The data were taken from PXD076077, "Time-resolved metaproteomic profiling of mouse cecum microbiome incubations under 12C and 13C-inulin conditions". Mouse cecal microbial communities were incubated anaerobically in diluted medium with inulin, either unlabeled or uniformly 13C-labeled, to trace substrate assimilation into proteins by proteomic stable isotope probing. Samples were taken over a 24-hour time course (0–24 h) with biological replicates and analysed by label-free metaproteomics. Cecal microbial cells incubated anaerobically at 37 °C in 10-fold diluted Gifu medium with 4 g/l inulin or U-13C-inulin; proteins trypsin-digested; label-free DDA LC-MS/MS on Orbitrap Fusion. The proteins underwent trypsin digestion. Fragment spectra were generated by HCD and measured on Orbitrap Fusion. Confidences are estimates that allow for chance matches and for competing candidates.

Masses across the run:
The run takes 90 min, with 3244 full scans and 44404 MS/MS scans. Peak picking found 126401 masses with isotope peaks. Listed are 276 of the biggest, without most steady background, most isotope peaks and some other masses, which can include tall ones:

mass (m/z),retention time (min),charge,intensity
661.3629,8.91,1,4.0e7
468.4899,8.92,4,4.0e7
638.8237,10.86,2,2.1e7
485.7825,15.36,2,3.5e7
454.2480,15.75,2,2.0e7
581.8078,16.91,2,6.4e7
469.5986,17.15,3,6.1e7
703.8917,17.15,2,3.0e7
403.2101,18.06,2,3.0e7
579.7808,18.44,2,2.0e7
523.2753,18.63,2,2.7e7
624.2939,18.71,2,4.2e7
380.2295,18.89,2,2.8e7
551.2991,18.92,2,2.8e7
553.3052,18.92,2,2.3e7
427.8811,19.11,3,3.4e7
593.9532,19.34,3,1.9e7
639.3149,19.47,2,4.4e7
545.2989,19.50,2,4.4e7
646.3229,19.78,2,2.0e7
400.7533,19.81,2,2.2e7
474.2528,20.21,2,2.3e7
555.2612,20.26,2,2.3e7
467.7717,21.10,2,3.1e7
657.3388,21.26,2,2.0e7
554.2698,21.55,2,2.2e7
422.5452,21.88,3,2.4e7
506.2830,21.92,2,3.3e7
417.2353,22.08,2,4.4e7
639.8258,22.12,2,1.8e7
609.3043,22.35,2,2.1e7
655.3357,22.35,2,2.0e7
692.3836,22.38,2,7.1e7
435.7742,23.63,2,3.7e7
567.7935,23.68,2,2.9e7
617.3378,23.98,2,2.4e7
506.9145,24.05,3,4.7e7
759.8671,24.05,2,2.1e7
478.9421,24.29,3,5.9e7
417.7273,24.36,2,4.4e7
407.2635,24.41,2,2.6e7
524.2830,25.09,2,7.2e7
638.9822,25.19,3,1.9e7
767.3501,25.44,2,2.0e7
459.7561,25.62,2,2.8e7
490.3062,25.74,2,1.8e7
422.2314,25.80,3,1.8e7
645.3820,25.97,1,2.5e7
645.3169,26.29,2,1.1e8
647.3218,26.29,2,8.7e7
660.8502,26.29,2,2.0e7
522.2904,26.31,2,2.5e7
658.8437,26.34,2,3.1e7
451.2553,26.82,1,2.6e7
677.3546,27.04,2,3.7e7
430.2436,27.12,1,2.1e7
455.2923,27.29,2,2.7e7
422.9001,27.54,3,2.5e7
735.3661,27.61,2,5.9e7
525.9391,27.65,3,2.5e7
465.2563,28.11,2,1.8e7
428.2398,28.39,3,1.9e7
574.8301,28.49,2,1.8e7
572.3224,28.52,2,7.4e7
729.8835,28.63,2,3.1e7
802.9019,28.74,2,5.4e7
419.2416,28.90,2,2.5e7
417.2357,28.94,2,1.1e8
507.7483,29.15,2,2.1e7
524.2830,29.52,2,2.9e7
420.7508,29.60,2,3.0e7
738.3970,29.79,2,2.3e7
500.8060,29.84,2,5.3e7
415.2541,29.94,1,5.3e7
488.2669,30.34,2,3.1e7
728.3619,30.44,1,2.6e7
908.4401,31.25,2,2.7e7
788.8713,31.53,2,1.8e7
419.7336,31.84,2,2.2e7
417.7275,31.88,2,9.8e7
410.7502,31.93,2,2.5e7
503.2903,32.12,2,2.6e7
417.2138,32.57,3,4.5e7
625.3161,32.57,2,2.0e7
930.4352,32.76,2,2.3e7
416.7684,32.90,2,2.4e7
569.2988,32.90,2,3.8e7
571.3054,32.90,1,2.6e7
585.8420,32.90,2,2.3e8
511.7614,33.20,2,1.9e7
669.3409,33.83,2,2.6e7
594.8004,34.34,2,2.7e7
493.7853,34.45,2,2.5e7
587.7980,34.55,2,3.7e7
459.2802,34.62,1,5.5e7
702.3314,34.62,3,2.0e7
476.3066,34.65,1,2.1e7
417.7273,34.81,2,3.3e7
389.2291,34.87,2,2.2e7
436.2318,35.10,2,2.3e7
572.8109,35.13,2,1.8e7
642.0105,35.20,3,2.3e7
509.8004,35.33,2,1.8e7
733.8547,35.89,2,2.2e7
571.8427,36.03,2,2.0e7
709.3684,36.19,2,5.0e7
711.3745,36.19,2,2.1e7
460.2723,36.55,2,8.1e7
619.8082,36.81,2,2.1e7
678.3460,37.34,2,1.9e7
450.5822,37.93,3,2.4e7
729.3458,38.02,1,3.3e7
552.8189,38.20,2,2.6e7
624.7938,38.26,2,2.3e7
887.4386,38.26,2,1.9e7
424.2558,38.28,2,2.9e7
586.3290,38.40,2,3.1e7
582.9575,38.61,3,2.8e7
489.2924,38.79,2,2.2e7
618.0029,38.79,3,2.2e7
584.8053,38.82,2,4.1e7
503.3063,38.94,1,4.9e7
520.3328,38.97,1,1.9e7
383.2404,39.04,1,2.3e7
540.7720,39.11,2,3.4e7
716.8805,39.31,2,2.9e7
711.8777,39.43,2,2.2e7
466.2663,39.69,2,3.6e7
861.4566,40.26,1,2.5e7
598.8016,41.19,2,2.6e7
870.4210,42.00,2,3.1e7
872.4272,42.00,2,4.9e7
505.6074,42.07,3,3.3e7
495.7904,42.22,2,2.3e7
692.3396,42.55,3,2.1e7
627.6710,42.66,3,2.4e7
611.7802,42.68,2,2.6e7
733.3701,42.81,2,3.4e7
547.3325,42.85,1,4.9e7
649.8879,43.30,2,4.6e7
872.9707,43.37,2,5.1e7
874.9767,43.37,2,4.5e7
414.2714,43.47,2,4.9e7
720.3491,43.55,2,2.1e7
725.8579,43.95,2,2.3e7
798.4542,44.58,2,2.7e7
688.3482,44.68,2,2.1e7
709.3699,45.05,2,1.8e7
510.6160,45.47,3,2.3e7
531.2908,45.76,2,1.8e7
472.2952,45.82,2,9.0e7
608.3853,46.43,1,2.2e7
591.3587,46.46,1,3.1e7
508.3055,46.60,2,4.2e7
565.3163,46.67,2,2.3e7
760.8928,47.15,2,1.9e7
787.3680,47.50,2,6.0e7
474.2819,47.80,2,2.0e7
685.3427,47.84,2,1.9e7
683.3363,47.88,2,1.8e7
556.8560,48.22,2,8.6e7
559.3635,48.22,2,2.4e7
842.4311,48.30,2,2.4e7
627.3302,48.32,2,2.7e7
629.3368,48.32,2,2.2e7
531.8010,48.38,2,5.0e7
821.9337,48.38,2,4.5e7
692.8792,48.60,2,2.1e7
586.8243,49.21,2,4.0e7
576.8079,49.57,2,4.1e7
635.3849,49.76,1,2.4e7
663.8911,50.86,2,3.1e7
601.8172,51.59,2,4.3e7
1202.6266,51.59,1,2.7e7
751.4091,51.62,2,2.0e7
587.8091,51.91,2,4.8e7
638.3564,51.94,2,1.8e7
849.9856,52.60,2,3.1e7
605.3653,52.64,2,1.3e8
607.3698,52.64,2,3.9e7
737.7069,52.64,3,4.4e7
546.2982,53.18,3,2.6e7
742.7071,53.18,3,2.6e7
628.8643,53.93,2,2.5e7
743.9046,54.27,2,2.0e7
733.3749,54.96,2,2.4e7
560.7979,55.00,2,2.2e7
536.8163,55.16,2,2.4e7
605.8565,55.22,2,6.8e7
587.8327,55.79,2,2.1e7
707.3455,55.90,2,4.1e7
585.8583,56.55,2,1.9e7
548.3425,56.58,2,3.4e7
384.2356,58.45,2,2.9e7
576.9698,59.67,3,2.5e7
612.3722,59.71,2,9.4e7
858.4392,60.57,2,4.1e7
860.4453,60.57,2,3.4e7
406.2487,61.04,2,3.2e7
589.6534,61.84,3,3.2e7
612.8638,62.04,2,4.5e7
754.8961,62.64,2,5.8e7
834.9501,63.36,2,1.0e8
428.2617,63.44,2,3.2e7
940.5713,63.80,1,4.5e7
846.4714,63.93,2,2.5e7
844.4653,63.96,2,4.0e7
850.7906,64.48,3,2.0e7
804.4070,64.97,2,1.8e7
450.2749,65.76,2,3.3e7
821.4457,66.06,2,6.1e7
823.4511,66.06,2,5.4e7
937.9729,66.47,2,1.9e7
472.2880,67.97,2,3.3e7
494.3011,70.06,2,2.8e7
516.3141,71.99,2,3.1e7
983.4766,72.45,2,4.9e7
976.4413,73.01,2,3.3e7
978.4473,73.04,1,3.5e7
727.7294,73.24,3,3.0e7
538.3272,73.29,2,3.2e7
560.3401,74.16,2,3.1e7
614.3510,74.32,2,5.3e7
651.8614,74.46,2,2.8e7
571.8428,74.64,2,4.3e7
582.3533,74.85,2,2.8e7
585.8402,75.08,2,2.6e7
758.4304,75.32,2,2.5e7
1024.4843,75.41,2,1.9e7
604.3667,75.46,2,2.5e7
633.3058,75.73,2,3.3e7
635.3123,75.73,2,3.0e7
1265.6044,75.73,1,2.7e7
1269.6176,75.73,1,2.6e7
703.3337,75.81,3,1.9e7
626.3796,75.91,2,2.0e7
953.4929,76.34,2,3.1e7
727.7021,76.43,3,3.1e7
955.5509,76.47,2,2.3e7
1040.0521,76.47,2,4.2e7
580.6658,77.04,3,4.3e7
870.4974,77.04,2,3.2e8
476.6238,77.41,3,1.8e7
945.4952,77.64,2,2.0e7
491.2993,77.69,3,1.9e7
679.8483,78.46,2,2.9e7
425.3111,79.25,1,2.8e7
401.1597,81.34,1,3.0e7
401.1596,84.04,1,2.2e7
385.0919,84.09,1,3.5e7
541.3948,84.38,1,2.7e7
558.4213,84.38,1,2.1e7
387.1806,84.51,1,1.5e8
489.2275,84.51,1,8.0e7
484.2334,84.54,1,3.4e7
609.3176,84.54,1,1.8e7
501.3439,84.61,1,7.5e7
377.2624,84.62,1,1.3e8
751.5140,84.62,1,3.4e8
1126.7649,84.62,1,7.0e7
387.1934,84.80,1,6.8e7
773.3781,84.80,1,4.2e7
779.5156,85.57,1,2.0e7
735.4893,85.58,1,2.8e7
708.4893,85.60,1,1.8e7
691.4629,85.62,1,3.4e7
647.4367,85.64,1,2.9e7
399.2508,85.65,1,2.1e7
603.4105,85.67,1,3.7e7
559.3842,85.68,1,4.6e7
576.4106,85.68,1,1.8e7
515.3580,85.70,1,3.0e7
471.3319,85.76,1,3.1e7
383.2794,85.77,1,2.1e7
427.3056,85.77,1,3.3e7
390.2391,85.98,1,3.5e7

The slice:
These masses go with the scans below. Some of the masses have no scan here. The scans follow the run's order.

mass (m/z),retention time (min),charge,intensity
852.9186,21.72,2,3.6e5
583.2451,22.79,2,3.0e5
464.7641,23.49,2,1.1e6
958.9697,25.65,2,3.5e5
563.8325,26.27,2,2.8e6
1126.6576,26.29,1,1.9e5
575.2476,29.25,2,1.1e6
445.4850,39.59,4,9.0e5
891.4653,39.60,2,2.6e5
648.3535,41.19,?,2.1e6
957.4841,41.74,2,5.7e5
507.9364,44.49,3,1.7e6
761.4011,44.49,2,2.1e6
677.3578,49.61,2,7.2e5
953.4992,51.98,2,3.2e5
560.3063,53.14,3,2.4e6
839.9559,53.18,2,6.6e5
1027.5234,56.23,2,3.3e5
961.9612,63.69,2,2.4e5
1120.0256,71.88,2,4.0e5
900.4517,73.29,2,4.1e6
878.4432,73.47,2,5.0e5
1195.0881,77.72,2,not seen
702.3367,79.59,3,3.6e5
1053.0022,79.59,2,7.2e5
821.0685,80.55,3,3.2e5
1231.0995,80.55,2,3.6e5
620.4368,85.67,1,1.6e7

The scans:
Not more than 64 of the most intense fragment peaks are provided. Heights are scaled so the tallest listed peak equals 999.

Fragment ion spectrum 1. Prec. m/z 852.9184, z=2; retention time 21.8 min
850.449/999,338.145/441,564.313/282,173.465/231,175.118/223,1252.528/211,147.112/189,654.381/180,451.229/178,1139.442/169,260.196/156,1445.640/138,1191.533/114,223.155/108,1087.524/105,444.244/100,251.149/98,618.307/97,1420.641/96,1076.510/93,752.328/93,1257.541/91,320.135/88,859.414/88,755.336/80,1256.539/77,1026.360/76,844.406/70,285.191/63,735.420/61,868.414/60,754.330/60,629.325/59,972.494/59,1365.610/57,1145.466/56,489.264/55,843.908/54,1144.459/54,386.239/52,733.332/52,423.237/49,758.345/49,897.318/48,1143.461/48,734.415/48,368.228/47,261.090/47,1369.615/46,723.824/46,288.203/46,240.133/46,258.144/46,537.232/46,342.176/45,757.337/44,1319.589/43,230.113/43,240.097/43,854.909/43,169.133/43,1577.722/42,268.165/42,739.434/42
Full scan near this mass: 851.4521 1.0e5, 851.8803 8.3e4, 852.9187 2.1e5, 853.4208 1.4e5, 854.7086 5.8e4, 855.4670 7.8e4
Assignment: KGVTQDTELDENDLK
Conf.: almost certain
Also possible: none
Peaks accounted for:
ion	m/z
y1	147.112
y2	260.196
y4	489.264
y5	618.307
y6	733.332
y9	1076.510
y10	1191.533
y11	1319.589
y12	1420.641
b3	285.191
b4	386.239
b6	629.325
b8	859.414
b9	972.494
b10	1087.524
b13	1445.640
b3-NH3	268.165
b4-H2O	368.228
precursor-H2O++	843.908
precursor-NH3++	844.406
internal GVT-H2O	240.133
internal GVT	258.144
Probable co-eluting peptide: AEHIILEC(cam)TEC(cam)GDR (2+), giving y1 175.118, b3 338.145, b4 451.229, b5 564.313, y7 897.318, y8 1026.360, y9 1139.442, y10 1252.528, y11 1365.610

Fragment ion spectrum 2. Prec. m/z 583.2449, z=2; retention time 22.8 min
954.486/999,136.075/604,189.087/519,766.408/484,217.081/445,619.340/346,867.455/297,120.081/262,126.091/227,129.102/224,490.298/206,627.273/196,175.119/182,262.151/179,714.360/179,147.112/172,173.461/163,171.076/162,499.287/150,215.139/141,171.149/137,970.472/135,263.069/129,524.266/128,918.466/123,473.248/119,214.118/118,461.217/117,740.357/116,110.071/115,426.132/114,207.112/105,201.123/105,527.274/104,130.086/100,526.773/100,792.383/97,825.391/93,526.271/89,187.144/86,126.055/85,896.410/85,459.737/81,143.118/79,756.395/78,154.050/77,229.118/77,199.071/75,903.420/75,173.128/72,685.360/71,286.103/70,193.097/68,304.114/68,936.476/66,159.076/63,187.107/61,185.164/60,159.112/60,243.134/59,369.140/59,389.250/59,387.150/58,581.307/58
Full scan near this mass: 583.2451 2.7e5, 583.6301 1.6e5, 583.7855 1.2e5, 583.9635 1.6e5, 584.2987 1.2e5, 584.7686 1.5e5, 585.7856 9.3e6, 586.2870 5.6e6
Assignment: M(ox)DYISYDSR
Conf.: almost certain
Also possible: none
Peaks accounted for:
ion	m/z
y1	175.119
y2	262.151
y5	627.273
y6	740.357
y7	903.420
b2	263.069
b3	426.132
b2-CH4SO	199.071
Imm-Y	136.075

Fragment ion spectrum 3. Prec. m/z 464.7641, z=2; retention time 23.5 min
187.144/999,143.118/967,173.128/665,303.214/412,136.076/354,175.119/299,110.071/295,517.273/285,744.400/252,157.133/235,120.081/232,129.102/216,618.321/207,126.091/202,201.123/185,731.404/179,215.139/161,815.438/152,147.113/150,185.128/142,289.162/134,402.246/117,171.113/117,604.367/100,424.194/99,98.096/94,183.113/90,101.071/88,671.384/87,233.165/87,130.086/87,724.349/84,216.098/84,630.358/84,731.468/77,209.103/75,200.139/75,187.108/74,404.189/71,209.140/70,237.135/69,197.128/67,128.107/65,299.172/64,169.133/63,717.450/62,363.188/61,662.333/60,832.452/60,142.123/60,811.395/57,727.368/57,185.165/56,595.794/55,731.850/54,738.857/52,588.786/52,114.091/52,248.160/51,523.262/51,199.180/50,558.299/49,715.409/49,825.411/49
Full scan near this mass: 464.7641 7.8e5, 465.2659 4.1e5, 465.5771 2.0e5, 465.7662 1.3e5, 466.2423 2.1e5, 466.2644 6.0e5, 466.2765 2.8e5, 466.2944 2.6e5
Assignment: LANIDLNR
Conf.: more likely than not
Also possible: IANEVLNR - less likely
Peaks accounted for (best match):
ion	m/z
y1	175.119
y2	289.162
y3	402.246
y4	517.273
y5	630.358
y6	744.400
y7	815.438
b2	185.128
b3	299.172
y6-NH3	727.368
a2	157.133

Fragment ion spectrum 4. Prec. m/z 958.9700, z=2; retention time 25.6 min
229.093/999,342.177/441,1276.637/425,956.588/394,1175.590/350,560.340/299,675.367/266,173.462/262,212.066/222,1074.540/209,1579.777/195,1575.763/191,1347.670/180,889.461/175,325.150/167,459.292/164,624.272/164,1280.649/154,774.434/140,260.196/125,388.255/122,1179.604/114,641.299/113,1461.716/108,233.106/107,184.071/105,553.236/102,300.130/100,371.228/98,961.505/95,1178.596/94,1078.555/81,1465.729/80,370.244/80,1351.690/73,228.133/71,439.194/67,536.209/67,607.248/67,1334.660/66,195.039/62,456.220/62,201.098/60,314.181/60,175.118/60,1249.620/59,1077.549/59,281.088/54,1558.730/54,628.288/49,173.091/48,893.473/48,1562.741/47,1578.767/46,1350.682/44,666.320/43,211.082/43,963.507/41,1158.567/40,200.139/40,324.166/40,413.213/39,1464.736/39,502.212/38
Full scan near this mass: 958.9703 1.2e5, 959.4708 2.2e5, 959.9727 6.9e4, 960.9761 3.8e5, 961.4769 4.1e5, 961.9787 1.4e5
Assignment: NNINNATTNADVDTAQIK
Conf.: almost certain
Also possible: none
Peaks accounted for:
ion	m/z
y2	260.196
y3	388.255
y4	459.292
y5	560.340
y6	675.367
y7	774.434
y8	889.461
y10	1074.540
y11	1175.590
y12	1276.637
y13	1347.670
y14	1461.716
y15	1575.763
b2	229.093
b3	342.177
b4	456.220
b6	641.299
y3-H2O	370.244
y3-NH3	371.228
y11-NH3	1158.567
y15-NH3	1558.730
b2-H2O	211.082
b2-NH3	212.066
b3-H2O	324.166
b3-NH3	325.150
b4-NH3	439.194
b5-NH3	553.236
b6-NH3	624.272
a2	201.098
a3	314.181
internal AT	173.091
internal NI-CO	200.139
internal NI	228.133
internal NNA	300.130
internal INNA	413.213

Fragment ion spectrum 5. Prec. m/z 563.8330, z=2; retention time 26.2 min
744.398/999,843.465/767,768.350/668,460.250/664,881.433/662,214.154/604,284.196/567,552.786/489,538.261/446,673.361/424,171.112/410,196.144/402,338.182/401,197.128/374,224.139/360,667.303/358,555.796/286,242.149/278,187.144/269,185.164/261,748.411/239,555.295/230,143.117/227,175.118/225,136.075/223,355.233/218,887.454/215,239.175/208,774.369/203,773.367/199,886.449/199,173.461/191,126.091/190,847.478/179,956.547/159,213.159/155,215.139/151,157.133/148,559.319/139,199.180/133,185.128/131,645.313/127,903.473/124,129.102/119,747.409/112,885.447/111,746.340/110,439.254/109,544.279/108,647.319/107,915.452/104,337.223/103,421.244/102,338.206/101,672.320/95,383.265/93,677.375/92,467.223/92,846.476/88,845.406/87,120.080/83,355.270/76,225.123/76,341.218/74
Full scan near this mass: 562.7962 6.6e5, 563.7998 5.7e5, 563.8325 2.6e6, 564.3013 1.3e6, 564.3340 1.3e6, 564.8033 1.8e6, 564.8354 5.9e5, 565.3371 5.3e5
Assignment: VAIVANVPTSR
Conf.: almost certain
Also possible: none
Peaks accounted for:
ion	m/z
y1	175.118
y4	460.250
y5	559.319
y6	673.361
y7	744.398
y8	843.465
y9	956.547
b2	171.112
b3	284.196
b4	383.265
a2	143.117
a4	355.270
internal AIVA	355.233

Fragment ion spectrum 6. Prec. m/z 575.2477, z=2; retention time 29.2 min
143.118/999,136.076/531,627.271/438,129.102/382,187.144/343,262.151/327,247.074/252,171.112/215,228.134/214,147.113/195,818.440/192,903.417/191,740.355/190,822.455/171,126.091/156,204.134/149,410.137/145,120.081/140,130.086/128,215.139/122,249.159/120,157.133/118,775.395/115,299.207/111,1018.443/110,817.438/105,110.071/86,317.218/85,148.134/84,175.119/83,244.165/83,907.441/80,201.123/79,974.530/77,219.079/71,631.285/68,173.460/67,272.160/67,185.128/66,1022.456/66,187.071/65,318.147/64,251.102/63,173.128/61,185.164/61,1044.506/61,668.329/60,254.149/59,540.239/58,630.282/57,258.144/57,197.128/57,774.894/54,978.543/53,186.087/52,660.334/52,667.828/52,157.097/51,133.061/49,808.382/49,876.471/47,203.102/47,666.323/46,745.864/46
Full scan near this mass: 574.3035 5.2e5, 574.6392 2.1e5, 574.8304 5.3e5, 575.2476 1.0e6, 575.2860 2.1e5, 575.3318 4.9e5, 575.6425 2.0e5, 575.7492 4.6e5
Compared with scan 2, this peptide measures about 15.99 Da lighter. Recurring here: that scan's y1, y2, y5, y6 and y7. Shifted by that mass: that scan's b2 to 247.074, b3 to 410.137.
Assignment: MDYISYDSR
Conf.: almost certain
Also possible: none
Peaks accounted for:
ion	m/z
y1	175.119
y2	262.151
y4	540.239
y5	627.271
y6	740.355
y7	903.417
y8	1018.443
b2	247.074
b3	410.137
a2	219.079
Imm-Y	136.076

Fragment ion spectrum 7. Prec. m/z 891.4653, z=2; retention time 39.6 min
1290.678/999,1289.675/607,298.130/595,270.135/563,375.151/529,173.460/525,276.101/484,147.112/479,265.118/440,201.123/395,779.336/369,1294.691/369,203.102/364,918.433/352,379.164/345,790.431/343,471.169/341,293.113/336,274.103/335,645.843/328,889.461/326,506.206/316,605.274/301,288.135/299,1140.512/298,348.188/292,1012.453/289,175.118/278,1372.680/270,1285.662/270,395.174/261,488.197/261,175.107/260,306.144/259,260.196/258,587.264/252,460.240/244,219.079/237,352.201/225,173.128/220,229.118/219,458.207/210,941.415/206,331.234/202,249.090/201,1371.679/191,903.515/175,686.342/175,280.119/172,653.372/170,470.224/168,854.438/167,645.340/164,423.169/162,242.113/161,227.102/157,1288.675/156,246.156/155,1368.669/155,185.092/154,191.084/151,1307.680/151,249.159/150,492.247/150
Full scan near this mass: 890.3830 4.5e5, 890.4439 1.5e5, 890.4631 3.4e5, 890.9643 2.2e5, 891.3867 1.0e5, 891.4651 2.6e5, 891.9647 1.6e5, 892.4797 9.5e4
Assignment: LDYEGGQLIHHDILR at M+3
Conf.: more likely than not
Also possible: none
Peaks accounted for:
ion	m/z
y1	175.118
y5	653.372
y6	790.431
y7	903.515
b2	229.118
a2	201.123

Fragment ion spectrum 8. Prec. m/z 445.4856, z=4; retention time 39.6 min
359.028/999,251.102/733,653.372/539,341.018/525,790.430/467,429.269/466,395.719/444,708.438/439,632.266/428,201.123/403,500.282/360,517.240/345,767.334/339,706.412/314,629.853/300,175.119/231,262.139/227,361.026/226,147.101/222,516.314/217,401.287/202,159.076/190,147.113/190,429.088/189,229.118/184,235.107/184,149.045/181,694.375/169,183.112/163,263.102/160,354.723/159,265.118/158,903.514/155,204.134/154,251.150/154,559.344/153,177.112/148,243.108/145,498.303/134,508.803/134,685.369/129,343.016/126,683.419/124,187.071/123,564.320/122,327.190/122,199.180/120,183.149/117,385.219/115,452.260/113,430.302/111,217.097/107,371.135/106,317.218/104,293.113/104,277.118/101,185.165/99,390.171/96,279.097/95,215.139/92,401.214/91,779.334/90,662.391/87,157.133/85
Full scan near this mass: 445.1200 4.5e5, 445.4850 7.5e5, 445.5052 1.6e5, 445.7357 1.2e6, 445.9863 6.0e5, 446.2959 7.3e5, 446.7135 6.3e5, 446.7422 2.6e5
Assignment: LDYEGGQLIHHDILR
Conf.: almost certain
Also possible: none
Peaks accounted for:
ion	m/z
y1	175.119
y3	401.287
y4	516.314
y5	653.372
y5++	327.190
y6	790.430
y6++	395.719
y7	903.514
y7++	452.260
y8++	508.803
y11++	629.853
y12++	694.375
b2	229.118
y4-H2O	498.303
y9-NH3++	564.320
y12-H2O++	685.369
a2	201.123
internal GGQ	243.108

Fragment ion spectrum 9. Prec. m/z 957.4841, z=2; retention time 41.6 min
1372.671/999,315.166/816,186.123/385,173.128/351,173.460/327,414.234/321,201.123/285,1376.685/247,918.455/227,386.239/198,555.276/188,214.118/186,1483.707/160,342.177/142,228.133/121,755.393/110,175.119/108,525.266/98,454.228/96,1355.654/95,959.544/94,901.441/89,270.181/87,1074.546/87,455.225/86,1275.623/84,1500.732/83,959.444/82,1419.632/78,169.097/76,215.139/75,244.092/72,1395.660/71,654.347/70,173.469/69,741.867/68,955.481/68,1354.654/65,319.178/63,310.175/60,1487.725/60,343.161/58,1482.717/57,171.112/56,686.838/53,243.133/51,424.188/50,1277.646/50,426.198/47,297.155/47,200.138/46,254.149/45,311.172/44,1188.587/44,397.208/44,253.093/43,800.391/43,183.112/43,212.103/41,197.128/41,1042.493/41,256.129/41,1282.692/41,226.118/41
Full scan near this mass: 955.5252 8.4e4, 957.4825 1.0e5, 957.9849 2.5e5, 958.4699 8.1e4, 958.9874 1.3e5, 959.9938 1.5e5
Assignment: SINVQPSNGVYTVTGSYK
Conf.: almost certain
Also possible: none
Peaks accounted for:
ion	m/z
y2	310.175
y3	397.208
y4	454.228
y5	555.276
y6	654.347
y7	755.393
y8	918.455
y10	1074.546
y11	1188.587
y12	1275.623
y13	1372.671
y13++	686.838
y14	1500.732
b2	201.123
b3	315.166
b4	414.234
y13-H2O	1354.654
y13-NH3	1355.654
y14-H2O	1482.717
y14-NH3	1483.707
y14-H2O++	741.867
b2-H2O	183.112
b3-H2O	297.155
b5-NH3	525.266
a2	173.128
a4	386.239
internal NV-CO	186.123
internal IN-CO	200.138
internal NV	214.118
internal QP	226.118
internal IN	228.133
internal NVQ	342.177
internal PSNGV	455.225

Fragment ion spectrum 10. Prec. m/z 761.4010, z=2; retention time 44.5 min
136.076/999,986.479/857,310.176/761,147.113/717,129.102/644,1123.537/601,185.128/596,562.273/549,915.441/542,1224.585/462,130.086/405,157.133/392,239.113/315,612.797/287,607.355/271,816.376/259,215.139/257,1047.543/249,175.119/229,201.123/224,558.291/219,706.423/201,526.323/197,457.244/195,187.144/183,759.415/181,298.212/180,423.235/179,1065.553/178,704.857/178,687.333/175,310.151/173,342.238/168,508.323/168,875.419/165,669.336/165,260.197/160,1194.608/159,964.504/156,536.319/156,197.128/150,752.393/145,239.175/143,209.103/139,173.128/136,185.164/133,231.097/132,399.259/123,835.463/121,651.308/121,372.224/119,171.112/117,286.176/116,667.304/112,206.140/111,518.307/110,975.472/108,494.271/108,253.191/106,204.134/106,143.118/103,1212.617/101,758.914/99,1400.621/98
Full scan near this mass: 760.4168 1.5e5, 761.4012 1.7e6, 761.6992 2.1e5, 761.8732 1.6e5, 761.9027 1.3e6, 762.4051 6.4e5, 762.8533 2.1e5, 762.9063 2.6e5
Assignment: IAITHAVEETFYK
Conf.: almost certain
Also possible: none
Peaks accounted for:
ion	m/z
y1	147.113
y2	310.176
y3	457.244
y4	558.291
y5	687.333
y6	816.376
y7	915.441
y8	986.479
y9	1123.537
y9++	562.273
y10	1224.585
y10++	612.797
y11++	669.336
y12++	704.857
b2	185.128
b3	298.212
b4	399.259
b5	536.319
b6	607.355
b7	706.423
b8	835.463
b9	964.504
b10	1065.553
b11	1212.617
y1-H2O	129.102
y1-NH3	130.086
b5-H2O	518.307
b10-H2O	1047.543
b11-H2O	1194.608
a2	157.133
a5	508.323
precursor-H2O++	752.393
internal AV-CO	143.118
internal AV	171.112
internal IT-CO	187.144
internal IT-H2O	197.128
internal HA	209.103
internal IT	215.139
internal ET	231.097
internal TH	239.113
internal AIT	286.176
internal THA	310.151
internal AITH	423.235
Imm-Y	136.076

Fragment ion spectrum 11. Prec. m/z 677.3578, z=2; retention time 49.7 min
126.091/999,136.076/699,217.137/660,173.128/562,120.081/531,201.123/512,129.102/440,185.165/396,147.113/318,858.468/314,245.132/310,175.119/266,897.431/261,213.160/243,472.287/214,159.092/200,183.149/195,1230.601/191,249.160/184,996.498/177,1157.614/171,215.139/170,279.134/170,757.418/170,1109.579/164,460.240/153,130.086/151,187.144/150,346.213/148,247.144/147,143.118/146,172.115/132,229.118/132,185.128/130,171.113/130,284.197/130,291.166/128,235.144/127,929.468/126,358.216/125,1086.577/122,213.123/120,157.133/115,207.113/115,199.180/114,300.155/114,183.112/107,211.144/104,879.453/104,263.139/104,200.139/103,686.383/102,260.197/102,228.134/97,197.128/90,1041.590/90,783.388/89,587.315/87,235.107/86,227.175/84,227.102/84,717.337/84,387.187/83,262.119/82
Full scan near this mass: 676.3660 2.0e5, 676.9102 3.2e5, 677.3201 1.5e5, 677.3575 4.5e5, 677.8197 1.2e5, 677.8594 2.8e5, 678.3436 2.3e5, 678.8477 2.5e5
Assignment: MILVNTDYISGK
Conf.: almost certain
Also possible: none
Peaks accounted for:
ion	m/z
y1	147.113
y3	291.166
y7	783.388
y8	897.431
y9	996.498
y10	1109.579
b2	245.132
b3	358.216
y1-H2O	129.102
y1-NH3	130.086
a2	217.137
Imm-Y	136.076

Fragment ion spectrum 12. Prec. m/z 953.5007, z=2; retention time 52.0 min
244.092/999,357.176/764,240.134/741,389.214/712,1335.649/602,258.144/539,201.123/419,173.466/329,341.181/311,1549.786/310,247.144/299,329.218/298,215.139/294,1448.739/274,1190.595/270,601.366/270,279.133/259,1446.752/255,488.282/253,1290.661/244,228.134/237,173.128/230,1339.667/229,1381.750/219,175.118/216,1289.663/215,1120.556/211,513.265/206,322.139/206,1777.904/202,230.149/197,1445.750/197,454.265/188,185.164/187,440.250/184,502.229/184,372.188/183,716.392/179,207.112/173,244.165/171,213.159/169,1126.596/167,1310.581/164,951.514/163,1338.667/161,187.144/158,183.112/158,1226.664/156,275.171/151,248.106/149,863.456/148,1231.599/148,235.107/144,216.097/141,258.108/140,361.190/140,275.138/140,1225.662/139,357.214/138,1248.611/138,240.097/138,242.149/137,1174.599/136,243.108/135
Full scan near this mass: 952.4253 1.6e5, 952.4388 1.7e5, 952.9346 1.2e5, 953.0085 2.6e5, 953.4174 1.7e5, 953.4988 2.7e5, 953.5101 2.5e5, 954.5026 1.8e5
Assignment: VTGVTLSQEQFDLVNQK
Conf.: almost certain
Also possible: none
Peaks accounted for:
ion	m/z
y2	275.171
y3	389.214
y4	488.282
y5	601.366
y6	716.392
y7	863.456
y9	1120.556
y10	1248.611
y11	1335.649
y12	1448.739
y13	1549.786
b2	201.123
b3	258.144
b4	357.214
b11	1190.595
y3-NH3	372.188
y10-NH3	1231.599
b2-H2O	183.112
b3-H2O	240.134
b5-H2O	440.250
a2	173.128
a3	230.149
a4	329.218
internal LV-CO	185.164
internal TL-CO	187.144
internal LV	213.159
internal TL	215.139
internal SQ	216.097
internal QE-H2O	240.097
internal NQ	243.108
internal QE	258.108

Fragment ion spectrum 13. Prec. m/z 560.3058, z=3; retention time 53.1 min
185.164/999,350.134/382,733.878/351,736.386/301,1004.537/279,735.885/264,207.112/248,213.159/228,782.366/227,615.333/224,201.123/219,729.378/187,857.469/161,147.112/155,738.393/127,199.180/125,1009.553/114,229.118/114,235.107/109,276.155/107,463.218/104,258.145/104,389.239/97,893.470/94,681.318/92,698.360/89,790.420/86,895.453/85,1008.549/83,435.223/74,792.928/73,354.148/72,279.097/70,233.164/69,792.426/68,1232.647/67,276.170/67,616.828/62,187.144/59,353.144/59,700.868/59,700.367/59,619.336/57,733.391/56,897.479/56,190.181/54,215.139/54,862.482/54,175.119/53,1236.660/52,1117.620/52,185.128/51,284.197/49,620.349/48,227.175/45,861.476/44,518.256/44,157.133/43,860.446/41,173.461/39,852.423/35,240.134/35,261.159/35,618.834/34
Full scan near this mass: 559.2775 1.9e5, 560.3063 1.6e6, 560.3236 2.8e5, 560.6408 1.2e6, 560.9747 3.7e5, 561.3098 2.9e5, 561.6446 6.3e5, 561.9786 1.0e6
Assignment: VIAYDIFKNPELEK
Conf.: almost certain
Also possible: none
Peaks accounted for:
ion	m/z
y1	147.112
y2	276.155
y3	389.239
y5	615.333
y6	729.378
y7	857.469
y8	1004.537
y9	1117.620
y10	1232.647
y10++	616.828
y11++	698.360
y12++	733.878
y13++	790.420
b2	213.159
b3	284.197
y2-H2O	258.145
a2	185.164
internal IA-CO	157.133
internal IA	185.128
internal DI-CO	201.123
internal AY-CO	207.112
internal DI	229.118
internal IF-CO	233.164
internal AY	235.107
internal IF	261.159
internal FK	276.170
internal YD	279.097
internal AYD	350.134
internal IAYD	463.218

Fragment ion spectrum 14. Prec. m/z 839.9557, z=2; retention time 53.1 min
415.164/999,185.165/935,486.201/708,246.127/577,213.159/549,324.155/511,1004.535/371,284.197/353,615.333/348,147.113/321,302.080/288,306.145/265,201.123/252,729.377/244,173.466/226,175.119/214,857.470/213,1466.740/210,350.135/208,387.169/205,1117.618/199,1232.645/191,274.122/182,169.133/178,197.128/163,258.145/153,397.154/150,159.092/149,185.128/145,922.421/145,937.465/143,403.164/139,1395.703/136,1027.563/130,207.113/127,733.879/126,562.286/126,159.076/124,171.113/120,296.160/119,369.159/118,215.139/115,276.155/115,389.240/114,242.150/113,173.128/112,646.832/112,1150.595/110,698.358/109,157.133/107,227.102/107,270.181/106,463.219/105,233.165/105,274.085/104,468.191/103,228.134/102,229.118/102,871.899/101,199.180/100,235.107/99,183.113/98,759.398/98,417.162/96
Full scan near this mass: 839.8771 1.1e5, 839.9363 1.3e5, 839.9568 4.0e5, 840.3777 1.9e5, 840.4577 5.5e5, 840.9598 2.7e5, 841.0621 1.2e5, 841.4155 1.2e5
Same neutral mass as scan 13, at another charge and at about the same time. The peaks in common include scan 13's y5, y6, y7, y8, y9, y10, y11++ and y12++.
Assignment: VIAYDIFKNPELEK
Conf.: almost certain
Also possible: none
Peaks accounted for:
ion	m/z
y1	147.113
y2	276.155
y3	389.240
y5	615.333
y6	729.377
y7	857.470
y8	1004.535
y9	1117.618
y10	1232.645
y11	1395.703
y11++	698.358
y12	1466.740
y12++	733.879
b2	213.159
b3	284.197
b5	562.286
y2-H2O	258.145
a2	185.165
internal AYD	350.135
internal IAYD	463.219

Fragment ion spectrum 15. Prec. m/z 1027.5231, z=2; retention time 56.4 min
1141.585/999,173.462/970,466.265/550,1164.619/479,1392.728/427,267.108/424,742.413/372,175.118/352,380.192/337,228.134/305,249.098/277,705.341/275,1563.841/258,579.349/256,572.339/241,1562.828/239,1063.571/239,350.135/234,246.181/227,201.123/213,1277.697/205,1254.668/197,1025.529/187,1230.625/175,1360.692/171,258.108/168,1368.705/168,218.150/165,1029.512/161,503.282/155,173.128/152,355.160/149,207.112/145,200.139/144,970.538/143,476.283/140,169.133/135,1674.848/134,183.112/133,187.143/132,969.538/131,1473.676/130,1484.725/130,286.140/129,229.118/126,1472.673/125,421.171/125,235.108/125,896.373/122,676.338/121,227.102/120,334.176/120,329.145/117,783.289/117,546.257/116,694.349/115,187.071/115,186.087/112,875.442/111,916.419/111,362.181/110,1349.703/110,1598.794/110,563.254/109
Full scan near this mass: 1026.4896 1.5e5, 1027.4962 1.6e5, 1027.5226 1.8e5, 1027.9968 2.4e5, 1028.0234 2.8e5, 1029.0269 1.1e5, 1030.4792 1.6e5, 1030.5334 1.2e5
Assignment: EHLSNLGDSLLAVSDGEVAK
Conf.: highly likely
Also possible: none
Peaks accounted for:
ion	m/z
y2	218.150
y5	503.282
y7	705.341
y9	875.442
y14	1360.692
y17	1674.848
b2	267.108
b3	380.192
b6	694.349
b13	1349.703
y2-H2O	200.139
y2-NH3	201.123
b2-H2O	249.098
b3-H2O	362.181
b5-H2O	563.254
b6-H2O	676.338
internal LGD	286.140

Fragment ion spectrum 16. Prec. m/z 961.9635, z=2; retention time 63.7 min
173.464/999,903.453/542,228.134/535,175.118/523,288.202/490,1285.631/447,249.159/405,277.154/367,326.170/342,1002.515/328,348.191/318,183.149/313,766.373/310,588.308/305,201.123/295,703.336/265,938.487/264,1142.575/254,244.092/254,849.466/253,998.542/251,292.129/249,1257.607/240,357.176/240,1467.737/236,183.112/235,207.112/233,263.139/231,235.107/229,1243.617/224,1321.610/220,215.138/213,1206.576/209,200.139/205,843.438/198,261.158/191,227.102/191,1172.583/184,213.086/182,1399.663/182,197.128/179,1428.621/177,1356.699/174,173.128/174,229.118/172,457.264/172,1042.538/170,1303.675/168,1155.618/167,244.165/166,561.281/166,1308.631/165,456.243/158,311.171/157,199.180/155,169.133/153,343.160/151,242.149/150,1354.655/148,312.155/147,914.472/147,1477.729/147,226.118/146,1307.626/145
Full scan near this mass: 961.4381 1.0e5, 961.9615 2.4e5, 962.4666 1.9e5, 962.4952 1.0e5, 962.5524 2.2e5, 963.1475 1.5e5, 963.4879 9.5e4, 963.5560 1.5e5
Assignment: LYDPLDGM(ox)VSIDGQDIR
Conf.: almost certain
Also possible: none
Peaks accounted for:
ion	m/z
y1	175.118
y2	288.202
y5	588.308
y6	703.336
y8	903.453
y9	1002.515
y11	1206.576
y12	1321.610
y14++	766.373
b2	277.154
y11-CH4SO	1142.575
y12-CH4SO	1257.607
y14-CH4SO	1467.737
a2	249.159
internal DPL	326.170
internal QDI	357.176

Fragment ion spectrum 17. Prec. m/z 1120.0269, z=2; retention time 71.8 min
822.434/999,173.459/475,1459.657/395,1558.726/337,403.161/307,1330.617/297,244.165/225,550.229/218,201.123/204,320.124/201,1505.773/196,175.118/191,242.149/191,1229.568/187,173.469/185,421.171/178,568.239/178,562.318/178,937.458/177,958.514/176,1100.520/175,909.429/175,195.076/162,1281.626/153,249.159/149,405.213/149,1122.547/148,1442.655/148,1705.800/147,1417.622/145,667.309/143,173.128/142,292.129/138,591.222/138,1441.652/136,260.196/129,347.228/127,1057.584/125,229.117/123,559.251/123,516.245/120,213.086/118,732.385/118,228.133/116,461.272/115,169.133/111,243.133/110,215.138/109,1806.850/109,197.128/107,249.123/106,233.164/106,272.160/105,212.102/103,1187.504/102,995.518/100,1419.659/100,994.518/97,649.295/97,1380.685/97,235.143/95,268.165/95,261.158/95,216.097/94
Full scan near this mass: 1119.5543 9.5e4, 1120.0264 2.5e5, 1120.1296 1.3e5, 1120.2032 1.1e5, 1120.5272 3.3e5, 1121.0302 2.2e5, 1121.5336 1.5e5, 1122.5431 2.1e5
Assignment: IN(deam)GFTFVETEYDPYTNTVK
Conf.: highly likely
Also possible: none
Peaks accounted for:
ion	m/z
y3	347.228
y4	461.272
y5	562.318
y7	822.434
y8	937.458
y9	1100.520
y10	1229.568
y11	1330.617
y12	1459.657
y13	1558.726
y14	1705.800
y15	1806.850
b2	229.117
b8	909.429
b12	1417.622
y12-H2O	1441.652
b5-H2O	516.245
a2	201.123
internal N(deam)GF	320.124
internal N(deam)GFT	421.171
y12-H2O iso1	1442.655

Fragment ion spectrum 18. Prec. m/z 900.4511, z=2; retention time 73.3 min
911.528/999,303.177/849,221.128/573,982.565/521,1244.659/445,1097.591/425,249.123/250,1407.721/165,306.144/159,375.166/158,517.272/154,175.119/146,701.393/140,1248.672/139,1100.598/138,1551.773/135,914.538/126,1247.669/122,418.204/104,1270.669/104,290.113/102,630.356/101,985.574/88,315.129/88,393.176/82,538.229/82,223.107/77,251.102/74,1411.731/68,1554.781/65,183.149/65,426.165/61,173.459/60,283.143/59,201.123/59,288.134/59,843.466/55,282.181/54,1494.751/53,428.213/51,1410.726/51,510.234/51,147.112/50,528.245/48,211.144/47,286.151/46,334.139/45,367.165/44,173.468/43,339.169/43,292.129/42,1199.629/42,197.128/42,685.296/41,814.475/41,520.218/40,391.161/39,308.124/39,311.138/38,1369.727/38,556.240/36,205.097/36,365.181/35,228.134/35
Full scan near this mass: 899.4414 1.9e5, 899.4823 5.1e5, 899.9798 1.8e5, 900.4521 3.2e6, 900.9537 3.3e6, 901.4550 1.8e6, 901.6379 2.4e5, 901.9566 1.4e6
Assignment: TFGSYFDAPIAIVDQR
Conf.: almost certain
Also possible: none
Peaks accounted for:
ion	m/z
y1	175.119
y2	303.177
y3	418.204
y4	517.272
y5	630.356
y6	701.393
y7	814.475
y8	911.528
y9	982.565
y10	1097.591
y11	1244.659
y12	1407.721
y13	1494.751
y14	1551.773
b2	249.123
b3	306.144
b4	393.176
b5	556.240
y2-NH3	286.151
b3-H2O	288.134
b4-H2O	375.166
b5-H2O	538.229
b6-H2O	685.296
a2	221.128
a4	365.181
a5	528.245
internal PI-CO	183.149
internal FG	205.097
internal PI	211.144
internal SY-CO	223.107
internal SY	251.102
internal API	282.181
internal YF-CO	283.143
internal GSY-H2O	290.113
internal FGS	292.129
internal GSY	308.124
internal YF	311.138
internal FDA	334.139
internal YFD	426.165
Probable co-eluting peptide: DAQLVAENIALQLENR (2+), giving b3 315.129, b4 428.213, y7 843.466, y10 1199.629, y11 1270.669

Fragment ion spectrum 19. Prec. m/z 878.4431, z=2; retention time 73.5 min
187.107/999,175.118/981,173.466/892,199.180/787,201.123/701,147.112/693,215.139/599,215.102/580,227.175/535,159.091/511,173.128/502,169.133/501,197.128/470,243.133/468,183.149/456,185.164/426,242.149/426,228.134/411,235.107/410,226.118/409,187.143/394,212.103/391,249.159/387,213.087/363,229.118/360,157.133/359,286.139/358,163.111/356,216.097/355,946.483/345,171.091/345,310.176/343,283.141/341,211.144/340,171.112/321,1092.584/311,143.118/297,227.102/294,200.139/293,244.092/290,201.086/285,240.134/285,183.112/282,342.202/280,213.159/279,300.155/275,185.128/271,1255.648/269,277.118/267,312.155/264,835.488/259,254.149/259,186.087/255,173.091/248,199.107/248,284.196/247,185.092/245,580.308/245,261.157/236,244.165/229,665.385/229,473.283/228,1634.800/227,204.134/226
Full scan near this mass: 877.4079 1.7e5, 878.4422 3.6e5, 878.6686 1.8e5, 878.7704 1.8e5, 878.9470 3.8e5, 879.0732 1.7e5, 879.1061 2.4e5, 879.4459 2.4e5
Assignment: DVATNYEQGLLELYK
Conf.: almost certain
Also possible: none
Peaks accounted for:
ion	m/z
y1	147.112
y2	310.176
y5	665.385
y7	835.488
y9	1092.584
y10	1255.648
b2	215.102
b3	286.139
a2	187.107

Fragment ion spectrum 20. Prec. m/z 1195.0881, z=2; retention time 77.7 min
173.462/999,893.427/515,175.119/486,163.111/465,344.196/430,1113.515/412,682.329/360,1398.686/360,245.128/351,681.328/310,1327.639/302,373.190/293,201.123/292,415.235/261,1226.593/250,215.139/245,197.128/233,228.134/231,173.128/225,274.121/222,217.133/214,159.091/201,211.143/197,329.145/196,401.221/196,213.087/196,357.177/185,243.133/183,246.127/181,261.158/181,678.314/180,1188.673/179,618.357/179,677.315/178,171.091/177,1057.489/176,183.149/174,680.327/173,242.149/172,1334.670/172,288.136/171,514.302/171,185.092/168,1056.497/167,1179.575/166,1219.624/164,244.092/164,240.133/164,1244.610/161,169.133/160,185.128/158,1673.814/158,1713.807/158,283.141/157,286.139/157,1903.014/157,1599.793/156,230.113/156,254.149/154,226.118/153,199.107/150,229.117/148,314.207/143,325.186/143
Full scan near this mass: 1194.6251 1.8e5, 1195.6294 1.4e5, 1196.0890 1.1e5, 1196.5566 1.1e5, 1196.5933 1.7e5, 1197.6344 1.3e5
Assignment: LAAC(cam)FLDSLATLGYPAYGC(cam)GIR
Conf.: highly likely
Also possible: none
Peaks accounted for:
ion	m/z
y1	175.119
y8	893.427
y9	1056.497
y10	1113.515
y11	1226.593
y12	1327.639
y13	1398.686
y16	1713.807
b2	185.128

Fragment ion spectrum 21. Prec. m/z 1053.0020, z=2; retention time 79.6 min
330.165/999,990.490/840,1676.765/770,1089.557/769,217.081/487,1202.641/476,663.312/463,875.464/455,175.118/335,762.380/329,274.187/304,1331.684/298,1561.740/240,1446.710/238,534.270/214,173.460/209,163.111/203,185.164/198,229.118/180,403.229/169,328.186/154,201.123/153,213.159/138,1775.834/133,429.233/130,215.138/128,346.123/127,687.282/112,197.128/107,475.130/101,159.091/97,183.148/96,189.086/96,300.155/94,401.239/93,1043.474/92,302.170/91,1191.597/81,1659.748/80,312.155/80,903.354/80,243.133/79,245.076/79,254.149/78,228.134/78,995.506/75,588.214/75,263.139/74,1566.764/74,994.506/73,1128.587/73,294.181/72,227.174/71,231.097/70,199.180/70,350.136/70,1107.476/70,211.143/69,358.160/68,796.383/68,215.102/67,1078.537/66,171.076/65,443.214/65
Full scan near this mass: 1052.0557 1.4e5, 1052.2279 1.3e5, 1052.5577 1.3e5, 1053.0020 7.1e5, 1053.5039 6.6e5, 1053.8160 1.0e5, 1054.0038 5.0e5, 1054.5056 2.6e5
Assignment: TDLVDDDELVDLVEMEVR
Conf.: almost certain
Also possible: none
Peaks accounted for:
ion	m/z
y1	175.118
y2	274.187
y3	403.229
y4	534.270
y5	663.312
y6	762.380
y7	875.464
y8	990.490
y9	1089.557
y10	1202.641
y11	1331.684
y12	1446.710
y13	1561.740
y14	1676.765
y15	1775.834
b2	217.081
b3	330.165
b4	429.233
b8	903.354
y14-NH3	1659.748
b3-H2O	312.155
a2	189.086
a3	302.170
a4	401.239
internal LV-CO	185.164
internal DL-CO	201.123
internal LV	213.159
internal VD	215.102
internal EL-CO	215.138
internal DL	229.118
internal EL	243.133
internal DE	245.076
internal DLV	328.186
internal DEL	358.160
internal DLVD	443.214
internal DDDE	475.130

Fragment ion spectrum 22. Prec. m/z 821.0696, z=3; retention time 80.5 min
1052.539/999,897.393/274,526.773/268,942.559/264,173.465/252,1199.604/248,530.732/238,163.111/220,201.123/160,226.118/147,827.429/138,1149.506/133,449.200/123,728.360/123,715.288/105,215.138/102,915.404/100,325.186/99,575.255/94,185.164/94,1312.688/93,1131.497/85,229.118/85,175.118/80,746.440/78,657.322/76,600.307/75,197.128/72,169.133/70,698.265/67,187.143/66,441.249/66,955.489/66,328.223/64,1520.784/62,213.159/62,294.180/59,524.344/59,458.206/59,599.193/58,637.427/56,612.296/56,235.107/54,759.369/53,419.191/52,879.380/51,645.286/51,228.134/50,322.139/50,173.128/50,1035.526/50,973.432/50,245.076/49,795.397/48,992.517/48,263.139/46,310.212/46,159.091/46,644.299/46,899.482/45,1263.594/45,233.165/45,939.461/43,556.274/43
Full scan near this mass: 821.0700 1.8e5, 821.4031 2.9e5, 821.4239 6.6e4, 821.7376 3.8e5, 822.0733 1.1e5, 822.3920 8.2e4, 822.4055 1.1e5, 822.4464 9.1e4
Assignment: QQDEDVLSYALFPQVATDFFK
Conf.: almost certain
Also possible: none
Peaks accounted for:
ion	m/z
y2	294.180
y3	441.249
y4	556.274
y5	657.322
y6	728.360
y7	827.429
y8	955.489
y9	1052.539
y9++	526.773
y10	1199.604
y10++	600.307
y11	1312.688
b6	715.288
b8	915.404
b10	1149.506
b5-NH3	599.193
b6-NH3	698.265
b8-H2O	897.393
b10-H2O	1131.497
internal LS-CO	173.128
internal VL-CO	185.164
internal LS	201.123
internal VL	213.159
internal PQ	226.118
internal QV	228.134
internal YA	235.107
internal DE	245.076
internal SYA	322.139
internal PQV	325.186
internal PQVATD	612.296

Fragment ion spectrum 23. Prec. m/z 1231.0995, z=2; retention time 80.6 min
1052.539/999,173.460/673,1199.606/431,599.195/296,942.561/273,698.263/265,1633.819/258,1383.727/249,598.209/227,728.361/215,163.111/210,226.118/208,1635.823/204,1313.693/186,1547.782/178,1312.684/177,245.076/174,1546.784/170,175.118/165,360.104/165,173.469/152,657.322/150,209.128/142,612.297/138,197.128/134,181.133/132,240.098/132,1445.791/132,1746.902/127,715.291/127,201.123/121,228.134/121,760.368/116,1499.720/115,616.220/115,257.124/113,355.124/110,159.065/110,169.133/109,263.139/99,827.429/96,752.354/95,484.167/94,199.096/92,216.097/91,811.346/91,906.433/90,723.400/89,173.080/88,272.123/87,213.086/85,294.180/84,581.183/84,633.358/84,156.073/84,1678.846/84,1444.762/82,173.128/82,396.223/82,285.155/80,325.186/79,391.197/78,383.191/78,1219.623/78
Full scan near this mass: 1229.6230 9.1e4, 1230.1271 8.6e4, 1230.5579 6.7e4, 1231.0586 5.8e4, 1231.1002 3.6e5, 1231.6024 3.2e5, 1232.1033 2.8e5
The same neutral mass as scan 22, at another charge and at about the same time. The peaks in common include that scan's b6, y2, y5, y6, y7, y9, y10 and y11.
Assignment: QQDEDVLSYALFPQVATDFFK
Conf.: almost certain
Also possible: none
Peaks accounted for:
ion	m/z
y2	294.180
y5	657.322
y6	728.361
y7	827.429
y9	1052.539
y10	1199.606
y11	1312.684
y12	1383.727
y13	1546.784
y14	1633.819
y15	1746.902
b2	257.124
b5	616.220
b6	715.291
b2-NH3	240.098
b3-NH3	355.124
b4-NH3	484.167
b5-H2O	598.209
b5-NH3	599.195
b6-NH3	698.263
b7-NH3	811.346
internal LS-CO	173.128
internal LS	201.123
internal PQ	226.118
internal QV	228.134
internal DE	245.076
internal PQV	325.186
internal DED	360.104
internal PQVA	396.223
internal PQVATD	612.297
y11 iso1	1313.693
y13 iso1	1547.782

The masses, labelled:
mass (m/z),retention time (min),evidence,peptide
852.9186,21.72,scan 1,KGVTQDTELDENDLK
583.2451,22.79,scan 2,M(ox)DYISYDSR
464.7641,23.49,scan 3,LANIDLNR (uncertain)
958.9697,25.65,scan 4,NNINNATTNADVDTAQIK
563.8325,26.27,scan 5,VAIVANVPTSR
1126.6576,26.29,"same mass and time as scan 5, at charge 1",VAIVANVPTSR
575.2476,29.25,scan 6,MDYISYDSR
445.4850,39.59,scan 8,LDYEGGQLIHHDILR
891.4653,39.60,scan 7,LDYEGGQLIHHDILR at M+3 (uncertain)
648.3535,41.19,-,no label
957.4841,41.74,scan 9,SINVQPSNGVYTVTGSYK
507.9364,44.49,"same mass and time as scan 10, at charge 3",IAITHAVEETFYK
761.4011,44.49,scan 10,IAITHAVEETFYK
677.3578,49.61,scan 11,MILVNTDYISGK
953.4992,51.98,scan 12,VTGVTLSQEQFDLVNQK
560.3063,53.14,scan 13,VIAYDIFKNPELEK
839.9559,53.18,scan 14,VIAYDIFKNPELEK
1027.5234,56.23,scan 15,EHLSNLGDSLLAVSDGEVAK
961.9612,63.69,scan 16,LYDPLDGM(ox)VSIDGQDIR
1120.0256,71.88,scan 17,IN(deam)GFTFVETEYDPYTNTVK
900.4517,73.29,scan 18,TFGSYFDAPIAIVDQR
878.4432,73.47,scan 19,DVATNYEQGLLELYK
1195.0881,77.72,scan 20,LAAC(cam)FLDSLATLGYPAYGC(cam)GIR
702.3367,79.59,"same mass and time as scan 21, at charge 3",TDLVDDDELVDLVEMEVR
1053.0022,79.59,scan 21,TDLVDDDELVDLVEMEVR
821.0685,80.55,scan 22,QQDEDVLSYALFPQVATDFFK
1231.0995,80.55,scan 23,QQDEDVLSYALFPQVATDFFK
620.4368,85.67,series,"probably a PEG-type polymer or detergent, in a series 44.026 Da apart in neutral mass"